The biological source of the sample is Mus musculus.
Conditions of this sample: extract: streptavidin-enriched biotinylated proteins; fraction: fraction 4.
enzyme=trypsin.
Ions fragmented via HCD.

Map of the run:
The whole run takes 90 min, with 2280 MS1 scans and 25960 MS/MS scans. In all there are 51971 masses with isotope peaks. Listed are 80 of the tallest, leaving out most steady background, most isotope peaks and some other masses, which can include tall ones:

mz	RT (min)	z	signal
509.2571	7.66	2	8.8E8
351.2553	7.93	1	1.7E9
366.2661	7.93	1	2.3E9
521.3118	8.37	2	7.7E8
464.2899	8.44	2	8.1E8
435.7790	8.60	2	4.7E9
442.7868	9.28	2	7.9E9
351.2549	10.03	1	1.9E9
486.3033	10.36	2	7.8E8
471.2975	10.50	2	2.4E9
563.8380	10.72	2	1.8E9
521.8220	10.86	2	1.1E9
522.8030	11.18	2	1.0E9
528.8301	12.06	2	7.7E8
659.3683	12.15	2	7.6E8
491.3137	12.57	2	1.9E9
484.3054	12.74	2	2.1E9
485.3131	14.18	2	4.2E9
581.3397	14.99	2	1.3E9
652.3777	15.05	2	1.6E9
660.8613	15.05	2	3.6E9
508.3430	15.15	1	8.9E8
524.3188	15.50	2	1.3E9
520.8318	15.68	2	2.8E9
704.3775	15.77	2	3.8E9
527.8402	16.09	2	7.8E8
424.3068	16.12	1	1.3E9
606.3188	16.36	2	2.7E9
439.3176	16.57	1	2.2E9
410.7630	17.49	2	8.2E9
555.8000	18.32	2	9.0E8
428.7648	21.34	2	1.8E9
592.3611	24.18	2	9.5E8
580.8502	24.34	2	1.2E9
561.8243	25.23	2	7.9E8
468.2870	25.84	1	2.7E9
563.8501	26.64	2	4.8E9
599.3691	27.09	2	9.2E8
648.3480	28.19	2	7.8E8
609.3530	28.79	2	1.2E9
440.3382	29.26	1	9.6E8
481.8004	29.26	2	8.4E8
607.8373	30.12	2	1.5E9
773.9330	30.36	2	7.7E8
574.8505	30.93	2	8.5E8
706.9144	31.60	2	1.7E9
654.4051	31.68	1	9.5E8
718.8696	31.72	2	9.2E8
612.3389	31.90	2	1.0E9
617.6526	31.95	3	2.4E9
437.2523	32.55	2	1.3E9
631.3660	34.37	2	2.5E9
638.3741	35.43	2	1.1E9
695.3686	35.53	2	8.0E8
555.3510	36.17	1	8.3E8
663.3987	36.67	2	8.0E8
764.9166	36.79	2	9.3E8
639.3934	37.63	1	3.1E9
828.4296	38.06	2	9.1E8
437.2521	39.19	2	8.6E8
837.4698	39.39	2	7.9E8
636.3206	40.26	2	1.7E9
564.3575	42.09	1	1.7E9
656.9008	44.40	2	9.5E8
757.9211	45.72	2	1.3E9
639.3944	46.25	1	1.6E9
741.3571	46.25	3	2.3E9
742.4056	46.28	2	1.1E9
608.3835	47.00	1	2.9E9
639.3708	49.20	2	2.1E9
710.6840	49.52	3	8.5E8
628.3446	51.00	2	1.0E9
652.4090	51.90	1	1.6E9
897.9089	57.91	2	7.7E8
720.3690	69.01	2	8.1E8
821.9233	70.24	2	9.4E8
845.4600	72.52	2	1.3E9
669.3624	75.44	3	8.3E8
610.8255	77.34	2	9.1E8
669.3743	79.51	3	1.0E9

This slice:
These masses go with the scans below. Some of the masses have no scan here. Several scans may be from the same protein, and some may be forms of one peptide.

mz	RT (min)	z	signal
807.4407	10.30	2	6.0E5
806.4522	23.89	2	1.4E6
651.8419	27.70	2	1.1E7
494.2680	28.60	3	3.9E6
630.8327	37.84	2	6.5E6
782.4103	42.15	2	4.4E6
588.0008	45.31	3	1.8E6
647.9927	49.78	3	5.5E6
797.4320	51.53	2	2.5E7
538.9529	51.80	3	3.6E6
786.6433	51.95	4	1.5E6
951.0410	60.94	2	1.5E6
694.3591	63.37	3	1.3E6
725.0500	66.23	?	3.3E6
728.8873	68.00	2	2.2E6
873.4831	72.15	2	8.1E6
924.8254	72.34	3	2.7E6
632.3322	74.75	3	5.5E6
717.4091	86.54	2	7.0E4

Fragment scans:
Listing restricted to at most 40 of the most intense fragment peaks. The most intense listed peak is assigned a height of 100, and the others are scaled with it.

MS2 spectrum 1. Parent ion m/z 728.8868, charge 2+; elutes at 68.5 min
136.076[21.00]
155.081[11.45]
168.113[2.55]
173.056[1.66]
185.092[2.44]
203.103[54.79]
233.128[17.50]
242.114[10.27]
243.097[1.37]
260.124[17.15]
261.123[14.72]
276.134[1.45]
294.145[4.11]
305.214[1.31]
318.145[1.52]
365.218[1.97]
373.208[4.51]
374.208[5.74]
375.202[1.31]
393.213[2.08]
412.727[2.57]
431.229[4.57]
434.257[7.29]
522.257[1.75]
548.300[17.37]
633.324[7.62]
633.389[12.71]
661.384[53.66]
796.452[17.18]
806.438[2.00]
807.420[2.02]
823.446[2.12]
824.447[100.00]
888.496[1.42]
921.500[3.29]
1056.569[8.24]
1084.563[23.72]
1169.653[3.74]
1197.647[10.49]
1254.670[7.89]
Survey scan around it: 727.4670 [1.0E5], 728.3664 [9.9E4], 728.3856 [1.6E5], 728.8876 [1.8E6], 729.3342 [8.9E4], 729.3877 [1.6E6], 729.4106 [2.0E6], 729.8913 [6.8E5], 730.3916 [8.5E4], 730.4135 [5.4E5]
Interpreted peaks: 203.10 is y2 +PS, 260.12 is y3 +G, 373.21 is y4 +L, 633.32 is y6 +PY, 434.26 is b1 +(+304.21)-E, 548.30 is b2 +N, 661.38 is b3 +L, 824.45 is b4 +Y, 921.50 is b5 +P, 1084.56 is b6 +Y, 1197.65 is b7 +L, 1254.67 is b8 +G, 185.09 is y2-18, 242.11 is y3-18, 806.44 is b4-18, 807.42 is b4-17, 633.39 is a3, 796.45 is a4, 1056.57 is a6, 1169.65 is a7, 155.08 is GP internal, 233.13 is YP-28 internal, 261.12 is YP internal, 374.21 is LYP internal, 431.23 is PYLG internal, 136.08 is immonium Y, 305.21 is intact tag
Peptide matches:
1. (+304.21)-ENLYPYLGPS 99%

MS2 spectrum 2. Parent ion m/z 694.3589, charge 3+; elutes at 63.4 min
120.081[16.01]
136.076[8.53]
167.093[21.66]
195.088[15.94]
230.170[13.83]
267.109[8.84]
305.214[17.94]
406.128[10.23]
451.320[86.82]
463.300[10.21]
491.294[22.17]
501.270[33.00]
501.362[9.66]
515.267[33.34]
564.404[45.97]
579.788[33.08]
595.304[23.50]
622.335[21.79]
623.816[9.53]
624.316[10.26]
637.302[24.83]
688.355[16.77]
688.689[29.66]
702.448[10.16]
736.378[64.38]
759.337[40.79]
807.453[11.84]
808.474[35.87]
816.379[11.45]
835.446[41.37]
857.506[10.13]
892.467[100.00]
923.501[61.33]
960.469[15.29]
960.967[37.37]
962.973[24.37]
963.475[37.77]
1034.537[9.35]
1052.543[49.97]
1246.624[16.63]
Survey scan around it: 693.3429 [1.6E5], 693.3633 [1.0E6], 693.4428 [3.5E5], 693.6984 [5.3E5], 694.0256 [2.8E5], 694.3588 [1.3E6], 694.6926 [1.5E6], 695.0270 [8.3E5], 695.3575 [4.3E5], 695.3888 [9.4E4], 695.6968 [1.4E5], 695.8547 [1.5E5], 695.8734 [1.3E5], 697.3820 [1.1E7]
Interpreted peaks: 451.32 is y1 +K(+304.21), 564.40 is y2 +L, 808.47 is y4 +DE, 923.50 is y5 +D, 1052.54 is y6 +E, 595.30 is y7^2+ +H, 1246.62 is y8 +G, 623.82 is y8^2+, 491.29 is b1 +(+304.21)-W, 622.34 is b2 +M, 736.38 is b3 +N, 835.45 is b4 +V, 892.47 is b5 +G, 515.27 is b6^2+ +H, 579.79 is b7^2+ +E, 637.30 is b8^2+ +D, 759.34 is b10^2+ +DE, 1034.54 is y6-18, 463.30 is a1, 807.45 is a4, 688.36 is precursor-18^3+, 688.69 is precursor-17^3+, 167.09 is GH-28 internal, 195.09 is GH internal, 267.11 is HE internal, 305.21 is intact tag, 624.32 is y8^2+ 13C
Peptide matches:
1. (+304.21)-WMNVGHEDDELK(+304.21) 99%

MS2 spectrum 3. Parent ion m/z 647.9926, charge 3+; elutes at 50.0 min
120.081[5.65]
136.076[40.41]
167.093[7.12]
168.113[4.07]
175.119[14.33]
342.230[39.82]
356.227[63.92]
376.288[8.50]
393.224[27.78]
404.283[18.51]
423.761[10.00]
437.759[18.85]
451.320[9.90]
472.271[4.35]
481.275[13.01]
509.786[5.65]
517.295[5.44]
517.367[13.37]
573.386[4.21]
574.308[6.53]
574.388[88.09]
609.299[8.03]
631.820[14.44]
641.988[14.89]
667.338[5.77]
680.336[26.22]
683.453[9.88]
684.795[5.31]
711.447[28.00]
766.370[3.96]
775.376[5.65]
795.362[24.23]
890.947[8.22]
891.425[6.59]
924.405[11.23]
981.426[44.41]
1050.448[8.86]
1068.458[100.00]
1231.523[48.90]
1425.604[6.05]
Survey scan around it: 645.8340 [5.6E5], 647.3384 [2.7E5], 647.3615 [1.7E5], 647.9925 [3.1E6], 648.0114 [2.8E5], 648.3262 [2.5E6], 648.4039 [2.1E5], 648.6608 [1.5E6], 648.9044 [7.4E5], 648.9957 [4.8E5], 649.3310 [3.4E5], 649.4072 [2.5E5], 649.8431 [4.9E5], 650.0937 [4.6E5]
Interpreted peaks: 175.12 is y1 +R, 393.22 is y3 +AF, 609.30 is y5 +TD, 680.34 is y6 +A, 795.36 is y7 +D, 924.41 is y8 +E, 981.43 is y9 +G, 1068.46 is y10 +S, 1231.52 is y11 +Y, 684.80 is y12^2+ +H, 1425.60 is y13 +G, 404.28 is b1 +(+304.21)-V, 517.37 is b2 +I, 574.39 is b3 +G, 711.45 is b4 +H, 356.23 is b4^2+, 437.76 is b5^2+ +Y, 481.28 is b6^2+ +S, 509.79 is b7^2+ +G, 574.31 is b8^2+ +E, 631.82 is b9^2+ +D, 667.34 is b10^2+ +A, 775.38 is b12^2+ +TD, 1050.45 is y10-18, 472.27 is b6-18^2+, 766.37 is b12-18^2+, 376.29 is a1, 683.45 is a4, 641.99 is precursor-18^3+, 120.08 is immonium F, 136.08 is immonium Y
Peptide matches:
1. (+304.21)-VIGHYSGEDATDAFR 99%

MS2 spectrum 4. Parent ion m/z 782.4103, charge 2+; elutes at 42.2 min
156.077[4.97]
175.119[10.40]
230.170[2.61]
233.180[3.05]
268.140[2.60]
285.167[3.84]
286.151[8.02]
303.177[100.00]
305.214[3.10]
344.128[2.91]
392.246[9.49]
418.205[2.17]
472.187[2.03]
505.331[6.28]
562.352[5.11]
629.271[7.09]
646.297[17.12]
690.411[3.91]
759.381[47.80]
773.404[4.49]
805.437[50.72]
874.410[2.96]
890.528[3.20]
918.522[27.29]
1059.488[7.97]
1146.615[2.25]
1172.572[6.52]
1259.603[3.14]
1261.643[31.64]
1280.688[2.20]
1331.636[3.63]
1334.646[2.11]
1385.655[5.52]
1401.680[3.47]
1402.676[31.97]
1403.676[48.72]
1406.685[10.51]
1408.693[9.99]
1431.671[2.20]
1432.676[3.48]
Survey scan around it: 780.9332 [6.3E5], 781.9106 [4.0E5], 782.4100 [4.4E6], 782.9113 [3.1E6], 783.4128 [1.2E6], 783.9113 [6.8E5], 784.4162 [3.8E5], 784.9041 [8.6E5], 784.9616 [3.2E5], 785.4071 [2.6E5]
Interpreted peaks: 175.12 is y1 +R, 303.18 is y2 +Q, 418.21 is y3 +D, 646.30 is y5 +PM, 759.38 is y6 +I, 874.41 is y7 +D, 1059.49 is y9 +GQ, 1172.57 is y10 +L, 392.25 is b1 +(+304.21)-S, 505.33 is b2 +L, 562.35 is b3 +G, 690.41 is b4 +Q, 805.44 is b5 +D, 918.52 is b6 +I, 1146.62 is b8 +PM, 1261.64 is b9 +D, 285.17 is y2-18, 286.15 is y2-17, 629.27 is y5-17, 890.53 is a6, 773.40 is precursor-18^2+, 344.13 is PMD internal, 472.19 is PMDQ internal, 305.21 is intact tag
Peptide matches:
1. (+304.21)-SLGQDIPMDQR 99%

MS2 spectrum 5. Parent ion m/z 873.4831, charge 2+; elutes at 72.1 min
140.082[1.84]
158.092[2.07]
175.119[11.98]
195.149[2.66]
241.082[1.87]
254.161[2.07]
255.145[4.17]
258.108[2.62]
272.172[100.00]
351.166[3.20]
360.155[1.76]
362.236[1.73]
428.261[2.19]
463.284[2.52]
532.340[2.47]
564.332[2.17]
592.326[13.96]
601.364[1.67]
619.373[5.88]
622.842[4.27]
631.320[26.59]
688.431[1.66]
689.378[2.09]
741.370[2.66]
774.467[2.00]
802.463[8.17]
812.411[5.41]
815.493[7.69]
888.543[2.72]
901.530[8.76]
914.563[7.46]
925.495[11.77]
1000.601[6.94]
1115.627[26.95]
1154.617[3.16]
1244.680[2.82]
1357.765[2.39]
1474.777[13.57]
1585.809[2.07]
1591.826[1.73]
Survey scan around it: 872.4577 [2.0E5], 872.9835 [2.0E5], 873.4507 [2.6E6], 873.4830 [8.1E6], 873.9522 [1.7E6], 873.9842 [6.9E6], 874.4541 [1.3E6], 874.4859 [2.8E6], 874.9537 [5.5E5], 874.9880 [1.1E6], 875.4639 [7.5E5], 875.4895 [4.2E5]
Interpreted peaks: 532.34 is b2 +(+304.21)-NL, 619.37 is b3 +S, 815.49 is b5 +PV, 914.56 is b6 +V, 1115.63 is b8 +SN, 1244.68 is b9 +E, 1357.77 is b10 +L, 258.11 is y2-18, 601.36 is b3-18
Peptide matches:
1. (+304.21)-NLSPVVSNELLEQ 99%

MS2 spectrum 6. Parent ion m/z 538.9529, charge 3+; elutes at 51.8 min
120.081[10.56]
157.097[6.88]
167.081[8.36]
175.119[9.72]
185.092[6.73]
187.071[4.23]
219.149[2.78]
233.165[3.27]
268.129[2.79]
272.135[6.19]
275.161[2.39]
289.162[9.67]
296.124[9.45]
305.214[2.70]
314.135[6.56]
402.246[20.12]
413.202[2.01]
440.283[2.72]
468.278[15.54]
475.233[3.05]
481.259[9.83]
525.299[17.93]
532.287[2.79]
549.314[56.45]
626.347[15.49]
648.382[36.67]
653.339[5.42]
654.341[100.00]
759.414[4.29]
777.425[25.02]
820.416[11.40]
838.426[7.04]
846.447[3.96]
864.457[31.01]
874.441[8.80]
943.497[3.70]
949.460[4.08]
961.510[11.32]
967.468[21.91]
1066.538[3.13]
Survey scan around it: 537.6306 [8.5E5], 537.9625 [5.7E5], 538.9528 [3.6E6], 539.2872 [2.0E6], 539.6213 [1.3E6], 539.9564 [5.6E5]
Interpreted peaks: 175.12 is y1 +R, 289.16 is y2 +N, 402.25 is y3 +I, 549.31 is y4 +F, 275.16 is y4^2+, 648.38 is y5 +V, 777.43 is y6 +E, 864.46 is y7 +S, 961.51 is y8 +P, 481.26 is y8^2+, 468.28 is b1 +(+304.21)-Y, 525.30 is b2 +G, 654.34 is b3 +E, 838.43 is b5 +PS, 967.47 is b6 +E, 1066.54 is b7 +V, 272.14 is y2-17, 532.29 is y4-17, 759.41 is y6-18, 846.45 is y7-18, 943.50 is y8-18, 820.42 is b5-18, 949.46 is b6-18, 440.28 is a1, 626.35 is a3, 157.10 is PS-28 internal, 167.08 is PS-18 internal, 185.09 is PS internal, 187.07 is GE internal, 296.12 is EPS-18 internal, 314.14 is EPS internal, 413.20 is PSEV internal, 120.08 is immonium F, 305.21 is intact tag
Peptide matches:
1. (+304.21)-YGEPSEVFINR 99%

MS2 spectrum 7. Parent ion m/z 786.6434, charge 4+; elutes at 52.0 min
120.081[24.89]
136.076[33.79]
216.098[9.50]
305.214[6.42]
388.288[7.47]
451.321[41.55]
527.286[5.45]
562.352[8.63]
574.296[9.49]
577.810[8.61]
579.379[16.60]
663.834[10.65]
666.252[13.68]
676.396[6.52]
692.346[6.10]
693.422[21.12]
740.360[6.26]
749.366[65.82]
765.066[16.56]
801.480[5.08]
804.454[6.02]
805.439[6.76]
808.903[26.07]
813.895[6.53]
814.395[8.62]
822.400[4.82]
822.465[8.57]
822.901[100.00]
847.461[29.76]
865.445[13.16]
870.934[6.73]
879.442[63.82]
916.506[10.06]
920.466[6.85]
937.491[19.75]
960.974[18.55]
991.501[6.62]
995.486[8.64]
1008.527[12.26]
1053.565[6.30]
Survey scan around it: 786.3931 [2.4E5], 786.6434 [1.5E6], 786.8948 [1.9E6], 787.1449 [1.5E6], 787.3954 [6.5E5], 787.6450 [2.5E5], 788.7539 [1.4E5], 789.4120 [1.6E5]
Interpreted peaks: 451.32 is y1 +K(+304.21), 579.38 is y2 +Q, 693.42 is y3 +N, 822.47 is y4 +E, 937.49 is y5 +D, 1008.53 is y6 +A, 995.49 is y15^2+, 801.48 is b5, 916.51 is b6 +D, 1053.57 is b7 +H, 527.29 is b7^2+, 577.81 is b8^2+ +T, 663.83 is b10^2+ +GD, 692.35 is b11^2+ +G, 749.37 is b12^2+ +N, 822.90 is b13^2+ +F, 879.44 is b14^2+ +I, 960.97 is b15^2+ +Y, 562.35 is y2-17, 676.40 is y3-17, 804.45 is y4-18, 805.44 is y4-17, 920.47 is y5-17, 991.50 is y6-17, 740.36 is b12-18^2+, 813.90 is b13-18^2+, 814.40 is b13-17^2+, 870.93 is b14-17^2+, 216.10 is SQ internal, 120.08 is immonium F, 136.08 is immonium Y, 305.21 is intact tag
Peptide matches:
1. (+304.21)-TGPIQDHTGDGNFIYSQADENQK(+304.21) 99%

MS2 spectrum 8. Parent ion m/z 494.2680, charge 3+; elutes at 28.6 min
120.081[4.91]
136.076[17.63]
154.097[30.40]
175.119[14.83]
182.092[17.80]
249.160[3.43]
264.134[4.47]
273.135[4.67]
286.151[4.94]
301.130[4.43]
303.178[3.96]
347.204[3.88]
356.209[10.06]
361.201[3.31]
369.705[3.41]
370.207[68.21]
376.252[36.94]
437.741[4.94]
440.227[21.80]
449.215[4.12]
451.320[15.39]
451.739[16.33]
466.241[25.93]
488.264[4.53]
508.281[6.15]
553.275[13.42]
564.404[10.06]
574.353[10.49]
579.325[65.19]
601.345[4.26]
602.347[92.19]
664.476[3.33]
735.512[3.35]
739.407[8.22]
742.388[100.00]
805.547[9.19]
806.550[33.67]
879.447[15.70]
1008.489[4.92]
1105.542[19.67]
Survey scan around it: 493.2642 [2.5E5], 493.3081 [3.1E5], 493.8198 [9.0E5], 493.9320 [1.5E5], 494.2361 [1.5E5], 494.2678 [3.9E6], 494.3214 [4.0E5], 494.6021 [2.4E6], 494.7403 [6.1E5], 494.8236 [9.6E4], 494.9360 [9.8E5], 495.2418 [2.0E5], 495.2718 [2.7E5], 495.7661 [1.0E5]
Interpreted peaks: 175.12 is y1 +R, 303.18 is y2 +Q, 466.24 is y3 +Y, 579.33 is y4 +L, 742.39 is y5 +Y, 879.45 is y6 +H, 440.23 is y6^2+, 1008.49 is y7 +E, 1105.54 is y8 +P, 553.28 is y8^2+, 376.25 is b1 +(+304.21)-A, 602.35 is b3 +PE, 739.41 is b4 +H, 370.21 is b4^2+, 451.74 is b5^2+ +Y, 508.28 is b6^2+ +L, 286.15 is y2-17, 449.22 is y3-17, 361.20 is b4-18^2+, 574.35 is a3, 488.26 is precursor-18^3+, 273.14 is HY-28 internal, 301.13 is HY internal, 136.08 is immonium Y
Peptide matches:
1. (+304.21)-APEHYLYQR 99%

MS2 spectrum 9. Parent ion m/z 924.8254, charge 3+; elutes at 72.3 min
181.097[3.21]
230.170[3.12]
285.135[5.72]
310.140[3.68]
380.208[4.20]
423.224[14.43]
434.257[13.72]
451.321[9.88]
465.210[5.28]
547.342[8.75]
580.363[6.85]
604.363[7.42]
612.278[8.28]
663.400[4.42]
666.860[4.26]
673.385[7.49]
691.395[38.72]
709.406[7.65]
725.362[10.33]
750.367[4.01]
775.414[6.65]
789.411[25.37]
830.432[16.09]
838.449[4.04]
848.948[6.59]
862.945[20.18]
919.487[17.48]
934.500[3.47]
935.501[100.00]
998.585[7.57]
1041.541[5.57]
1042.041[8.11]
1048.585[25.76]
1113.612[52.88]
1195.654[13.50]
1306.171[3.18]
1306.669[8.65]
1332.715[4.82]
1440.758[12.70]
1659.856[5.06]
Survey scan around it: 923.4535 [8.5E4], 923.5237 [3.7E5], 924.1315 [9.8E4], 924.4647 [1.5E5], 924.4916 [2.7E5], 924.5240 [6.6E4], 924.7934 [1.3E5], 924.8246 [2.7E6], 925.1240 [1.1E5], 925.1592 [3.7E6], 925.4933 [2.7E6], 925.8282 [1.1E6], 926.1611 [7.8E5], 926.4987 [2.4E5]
Interpreted peaks: 451.32 is y1 +K(+304.21), 580.36 is y2 +E, 709.41 is y3 +E, 838.45 is y4 +E, 935.50 is y5 +P, 1048.59 is y6 +L, 1195.65 is y7 +F, 1332.72 is y8 +H, 666.86 is y8^2+, 1659.86 is y11 +PTE, 830.43 is y11^2+, 1041.54 is y15^2+, 434.26 is b1 +(+304.21)-E, 547.34 is b2 +I, 604.36 is b3 +G, 691.40 is b4 +S, 998.59 is b7 +PPL, 1113.61 is b8 +D, 1440.76 is b11 +PTE, 789.41 is b12^2+ +H, 862.95 is b13^2+ +F, 919.49 is b14^2+ +L, 673.39 is b4-18, 663.40 is a4, 285.14 is HF internal, 423.22 is PPLD internal, 465.21 is PTEH internal, 612.28 is PTEHF internal, 725.36 is PTEHFL internal, 1042.04 is y15^2+ 13C
Peptide matches:
1. (+304.21)-EIGSPPLDPTEHFLPEEEK(+304.21) 99%

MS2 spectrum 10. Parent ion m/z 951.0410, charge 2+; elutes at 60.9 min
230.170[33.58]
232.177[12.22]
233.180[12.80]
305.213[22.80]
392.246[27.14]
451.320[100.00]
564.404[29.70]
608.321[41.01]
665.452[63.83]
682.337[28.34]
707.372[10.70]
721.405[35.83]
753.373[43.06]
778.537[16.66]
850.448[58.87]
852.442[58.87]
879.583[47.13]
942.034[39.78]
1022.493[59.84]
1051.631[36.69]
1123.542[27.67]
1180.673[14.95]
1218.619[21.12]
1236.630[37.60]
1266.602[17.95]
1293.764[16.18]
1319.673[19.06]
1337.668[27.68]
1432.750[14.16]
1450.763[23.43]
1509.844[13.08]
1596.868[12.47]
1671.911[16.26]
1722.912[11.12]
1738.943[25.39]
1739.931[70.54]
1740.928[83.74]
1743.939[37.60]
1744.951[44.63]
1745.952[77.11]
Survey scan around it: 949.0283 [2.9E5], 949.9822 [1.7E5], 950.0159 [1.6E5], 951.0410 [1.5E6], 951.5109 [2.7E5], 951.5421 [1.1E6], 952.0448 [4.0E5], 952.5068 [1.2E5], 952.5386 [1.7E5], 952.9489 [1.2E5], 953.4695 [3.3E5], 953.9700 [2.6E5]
Interpreted peaks: 451.32 is y1 +K(+304.21), 564.40 is y2 +L, 665.45 is y3 +T, 778.54 is y4 +I, 879.58 is y5 +T, 1051.63 is y7 +GD, 1180.67 is y8 +E, 1293.76 is y9 +L, 1509.84 is y11 +SE, 392.25 is b1 +(+304.21)-S, 608.32 is b3 +SE, 721.41 is b4 +L, 850.45 is b5 +E, 1022.49 is b7 +GD, 1123.54 is b8 +T, 1236.63 is b9 +I, 1337.67 is b10 +T, 1450.76 is b11 +L, 1218.62 is b9-18, 1319.67 is b10-18, 1432.75 is b11-18, 942.03 is precursor-18^2+, 305.21 is intact tag
Peptide matches:
1. (+304.21)-SSELEGDTITLK(+304.21) 99%

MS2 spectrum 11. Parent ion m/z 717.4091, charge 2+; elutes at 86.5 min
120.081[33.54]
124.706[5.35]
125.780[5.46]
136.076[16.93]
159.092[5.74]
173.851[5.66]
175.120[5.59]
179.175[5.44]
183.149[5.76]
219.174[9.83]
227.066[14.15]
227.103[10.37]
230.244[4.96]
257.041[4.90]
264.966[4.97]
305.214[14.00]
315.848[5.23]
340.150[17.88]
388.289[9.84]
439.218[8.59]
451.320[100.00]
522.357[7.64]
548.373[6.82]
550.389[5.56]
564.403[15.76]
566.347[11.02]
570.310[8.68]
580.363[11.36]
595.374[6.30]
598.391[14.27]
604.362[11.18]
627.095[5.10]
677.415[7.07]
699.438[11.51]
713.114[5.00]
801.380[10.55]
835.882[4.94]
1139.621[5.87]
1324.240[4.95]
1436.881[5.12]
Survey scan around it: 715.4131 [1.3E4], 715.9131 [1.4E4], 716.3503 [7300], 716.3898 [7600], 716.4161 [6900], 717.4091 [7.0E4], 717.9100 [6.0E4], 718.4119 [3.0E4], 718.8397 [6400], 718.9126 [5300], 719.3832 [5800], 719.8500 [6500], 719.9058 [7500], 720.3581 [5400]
Interpreted peaks: no ion series assigned
Peptide matches: no confident match

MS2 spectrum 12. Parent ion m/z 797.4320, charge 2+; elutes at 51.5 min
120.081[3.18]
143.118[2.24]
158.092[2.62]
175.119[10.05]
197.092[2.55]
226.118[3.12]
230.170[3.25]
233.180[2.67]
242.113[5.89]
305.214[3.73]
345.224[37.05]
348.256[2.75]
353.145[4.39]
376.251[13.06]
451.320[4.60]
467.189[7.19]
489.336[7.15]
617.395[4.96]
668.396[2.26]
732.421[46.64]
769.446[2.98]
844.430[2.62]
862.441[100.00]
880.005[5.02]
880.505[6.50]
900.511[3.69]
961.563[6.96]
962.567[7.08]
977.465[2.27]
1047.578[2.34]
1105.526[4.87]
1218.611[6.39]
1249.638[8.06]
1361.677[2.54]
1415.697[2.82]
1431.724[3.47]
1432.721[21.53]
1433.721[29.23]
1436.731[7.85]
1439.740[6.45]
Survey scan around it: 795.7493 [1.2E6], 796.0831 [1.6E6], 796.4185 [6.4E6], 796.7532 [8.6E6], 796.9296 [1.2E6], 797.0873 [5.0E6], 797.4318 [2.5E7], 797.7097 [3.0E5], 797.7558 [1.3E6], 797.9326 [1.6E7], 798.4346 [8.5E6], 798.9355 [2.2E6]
Interpreted peaks: 175.12 is y1 +R, 345.22 is y3 +GI, 862.44 is y8, 977.47 is y9 +D, 1105.53 is y10 +Q, 1218.61 is y11 +I, 376.25 is b1 +(+304.21)-A, 489.34 is b2 +I, 617.40 is b3 +Q, 732.42 is b4 +D, 900.51 is b6 +PA, 1047.58 is b7 +F, 1249.64 is b9 +SD, 158.09 is y1-17, 844.43 is y8-18, 348.26 is a1, 120.08 is immonium F, 305.21 is intact tag
Peptide matches:
1. (+304.21)-AIQDPAFSDGIR 99%

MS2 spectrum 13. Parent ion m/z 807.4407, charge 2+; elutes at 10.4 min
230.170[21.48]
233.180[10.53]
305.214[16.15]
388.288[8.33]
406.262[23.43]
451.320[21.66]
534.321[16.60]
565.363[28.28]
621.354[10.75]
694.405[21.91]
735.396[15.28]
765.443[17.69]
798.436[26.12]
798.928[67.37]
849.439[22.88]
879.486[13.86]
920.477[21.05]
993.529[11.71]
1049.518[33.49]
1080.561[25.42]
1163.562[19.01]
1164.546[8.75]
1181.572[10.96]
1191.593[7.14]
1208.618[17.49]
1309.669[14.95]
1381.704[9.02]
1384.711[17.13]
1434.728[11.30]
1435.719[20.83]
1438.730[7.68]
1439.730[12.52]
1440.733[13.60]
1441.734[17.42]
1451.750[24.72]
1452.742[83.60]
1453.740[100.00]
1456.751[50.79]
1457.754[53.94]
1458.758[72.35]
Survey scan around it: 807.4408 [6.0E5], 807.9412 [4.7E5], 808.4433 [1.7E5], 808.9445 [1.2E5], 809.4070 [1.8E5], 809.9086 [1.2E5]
Interpreted peaks: 451.32 is y1 +K(+304.21), 565.36 is y2 +N, 694.41 is y3 +E, 765.44 is y4 +A, 879.49 is y5 +N, 993.53 is y6 +N, 1080.56 is y7 +S, 1208.62 is y8 +Q, 406.26 is b1 +(+304.21)-T, 534.32 is b2 +Q, 621.35 is b3 +S, 735.40 is b4 +N, 849.44 is b5 +N, 920.48 is b6 +A, 1049.52 is b7 +E, 1163.56 is b8 +N, 1191.59 is y8-17, 798.44 is precursor-18^2+, 798.93 is precursor-17^2+, 305.21 is intact tag
Peptide matches:
1. (+304.21)-TQSNNAENK(+304.21) 99%

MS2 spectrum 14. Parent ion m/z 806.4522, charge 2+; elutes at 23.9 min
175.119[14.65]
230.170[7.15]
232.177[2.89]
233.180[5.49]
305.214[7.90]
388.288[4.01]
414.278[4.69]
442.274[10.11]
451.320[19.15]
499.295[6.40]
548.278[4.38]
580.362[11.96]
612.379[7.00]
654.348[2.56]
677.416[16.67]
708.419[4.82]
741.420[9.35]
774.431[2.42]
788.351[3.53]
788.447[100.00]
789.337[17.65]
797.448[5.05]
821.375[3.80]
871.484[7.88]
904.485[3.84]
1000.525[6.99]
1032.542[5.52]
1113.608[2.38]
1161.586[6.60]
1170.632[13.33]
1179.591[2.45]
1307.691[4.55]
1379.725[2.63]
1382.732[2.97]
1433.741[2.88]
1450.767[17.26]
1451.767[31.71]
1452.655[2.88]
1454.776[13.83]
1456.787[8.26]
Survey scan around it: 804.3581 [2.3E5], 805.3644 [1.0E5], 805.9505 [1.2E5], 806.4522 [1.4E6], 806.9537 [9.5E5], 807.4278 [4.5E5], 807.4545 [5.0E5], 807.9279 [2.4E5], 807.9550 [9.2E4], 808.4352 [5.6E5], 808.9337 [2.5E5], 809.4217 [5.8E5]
Interpreted peaks: 451.32 is y1 +K(+304.21), 580.36 is y2 +E, 708.42 is y3 +Q, 871.48 is y4 +Y, 1000.53 is y5 +E, 1113.61 is y6 +I, 1170.63 is y7 +G, 442.27 is b1 +(+304.21)-H, 499.30 is b2 +G, 612.38 is b3 +I, 741.42 is b4 +E, 904.49 is b5 +Y, 1032.54 is b6 +Q, 1161.59 is b7 +E, 414.28 is a1, 797.45 is precursor-18^2+, 305.21 is intact tag
Peptide matches:
1. (+304.21)-HGIEYQEK(+304.21) 99%

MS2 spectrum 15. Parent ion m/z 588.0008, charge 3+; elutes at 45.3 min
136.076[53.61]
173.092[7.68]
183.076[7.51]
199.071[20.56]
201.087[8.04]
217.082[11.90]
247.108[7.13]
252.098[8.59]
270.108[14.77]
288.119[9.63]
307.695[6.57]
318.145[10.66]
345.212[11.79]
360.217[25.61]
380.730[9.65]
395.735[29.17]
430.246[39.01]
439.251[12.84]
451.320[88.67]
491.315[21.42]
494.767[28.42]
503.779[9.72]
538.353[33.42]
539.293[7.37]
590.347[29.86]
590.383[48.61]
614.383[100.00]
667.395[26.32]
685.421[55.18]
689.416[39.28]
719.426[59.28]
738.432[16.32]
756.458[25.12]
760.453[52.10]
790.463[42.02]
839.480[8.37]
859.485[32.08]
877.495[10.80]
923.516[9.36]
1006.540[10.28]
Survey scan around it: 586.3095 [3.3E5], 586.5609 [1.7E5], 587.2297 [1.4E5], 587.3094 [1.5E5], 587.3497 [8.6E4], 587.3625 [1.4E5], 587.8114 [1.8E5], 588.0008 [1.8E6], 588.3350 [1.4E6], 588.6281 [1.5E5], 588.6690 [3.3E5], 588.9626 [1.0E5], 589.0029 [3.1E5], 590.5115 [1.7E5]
Interpreted peaks: 451.32 is y1 +K(+304.21), 538.35 is y2 +S, 667.40 is y3 +E, 738.43 is y4 +A, 839.48 is y5 +T, 590.35 is b3 +(+304.21)-DAV, 689.42 is b4 +V, 760.45 is b5 +A, 923.52 is b6 +Y, 270.11 is AES-18 internal, 288.12 is AES internal, 136.08 is immonium Y
Peptide matches:
1. (+304.21)-DAVVAYTAESK(+304.21) 99%

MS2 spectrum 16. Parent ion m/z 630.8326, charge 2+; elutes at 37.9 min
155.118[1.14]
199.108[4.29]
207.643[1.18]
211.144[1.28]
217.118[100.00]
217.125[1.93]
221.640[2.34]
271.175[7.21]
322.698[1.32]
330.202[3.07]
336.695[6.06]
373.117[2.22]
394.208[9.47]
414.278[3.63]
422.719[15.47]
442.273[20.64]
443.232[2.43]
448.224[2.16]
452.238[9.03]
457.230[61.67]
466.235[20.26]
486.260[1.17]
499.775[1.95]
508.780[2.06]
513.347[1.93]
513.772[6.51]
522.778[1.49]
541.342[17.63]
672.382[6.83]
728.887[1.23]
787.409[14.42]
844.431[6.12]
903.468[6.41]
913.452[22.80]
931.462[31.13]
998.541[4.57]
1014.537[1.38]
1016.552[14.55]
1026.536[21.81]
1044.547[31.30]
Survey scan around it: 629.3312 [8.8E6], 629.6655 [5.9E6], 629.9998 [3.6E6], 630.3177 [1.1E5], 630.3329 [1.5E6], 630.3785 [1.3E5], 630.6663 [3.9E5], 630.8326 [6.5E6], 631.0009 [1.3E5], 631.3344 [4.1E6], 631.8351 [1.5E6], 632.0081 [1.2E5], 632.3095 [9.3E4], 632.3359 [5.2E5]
Interpreted peaks: 217.12 is y2 +PT, 330.20 is y3 +L, 442.27 is b1 +(+304.21)-H, 541.34 is b2 +V, 672.38 is b3 +M, 787.41 is b4 +D, 394.21 is b4^2+, 844.43 is b5 +G, 422.72 is b5^2+, 931.46 is b6 +S, 466.24 is b6^2+, 1044.55 is b7 +L, 522.78 is b7^2+, 199.11 is y2-18, 913.45 is b6-18, 457.23 is b6-18^2+, 1026.54 is b7-18, 513.77 is b7-18^2+, 414.28 is a1, 513.35 is a2, 903.47 is a6, 1016.55 is a7, 211.14 is LP internal
Peptide matches:
1. (+304.21)-HVMDGSLPT 99%

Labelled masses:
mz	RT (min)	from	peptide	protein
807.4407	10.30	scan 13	(+304.21)-TQSNNAENK(+304.21)	Mark2
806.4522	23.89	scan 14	(+304.21)-HGIEYQEK(+304.21)	Fads2
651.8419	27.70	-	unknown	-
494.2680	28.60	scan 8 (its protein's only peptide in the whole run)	(+304.21)-APEHYLYQR	Cnnm1 (rests on one peptide)
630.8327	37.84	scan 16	(+304.21)-HVMDGSLPT	Huwe1
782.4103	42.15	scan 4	(+304.21)-SLGQDIPMDQR	Huwe1
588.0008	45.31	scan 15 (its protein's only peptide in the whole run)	(+304.21)-DAVVAYTAESK(+304.21)	Slc12a2 (rests on one peptide)
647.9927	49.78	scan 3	(+304.21)-VIGHYSGEDATDAFR	Fads2
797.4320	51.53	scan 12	(+304.21)-AIQDPAFSDGIR	Huwe1
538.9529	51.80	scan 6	(+304.21)-YGEPSEVFINR	Pspc1
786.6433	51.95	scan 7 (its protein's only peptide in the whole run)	(+304.21)-TGPIQDHTGDGNFIYSQADENQK(+304.21)	Nrp1 (rests on one peptide)
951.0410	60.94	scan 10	(+304.21)-SSELEGDTITLK(+304.21)	Mark2
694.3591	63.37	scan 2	(+304.21)-WMNVGHEDDELK(+304.21)	Mark2
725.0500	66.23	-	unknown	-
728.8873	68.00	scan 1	(+304.21)-ENLYPYLGPS	Vps45
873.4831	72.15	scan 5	(+304.21)-NLSPVVSNELLEQ	Pspc1
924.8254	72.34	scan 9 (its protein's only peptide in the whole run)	(+304.21)-EIGSPPLDPTEHFLPEEEK(+304.21)	Kifbp (rests on one peptide)
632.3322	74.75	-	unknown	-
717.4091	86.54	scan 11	unknown	-

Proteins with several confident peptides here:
- Scans 2, 10 and 13: 3 peptides of Serine/threonine-protein kinase MARK2 (Mark2, Q05512). These scans cover residues 303-314, 365-376 and 426-434 of its 776 residues.
- Scans 3 and 14: 2 peptides of Acyl-CoA 6-desaturase (Fads2, Q9Z0R9). These scans cover residues 59-73 and 410-417 of its 444 residues.
- Scans 4, 12 and 16: 3 peptides of E3 ubiquitin-protein ligase HUWE1 (Huwe1, Q7TMY8). These scans cover residues 518-538 and 1382-1392 of its 4377 residues.
- Scans 5 and 6: 2 peptides of Paraspeckle component 1 (Pspc1, Q8R326). These scans cover residues 104-114 and 161-173 of its 523 residues.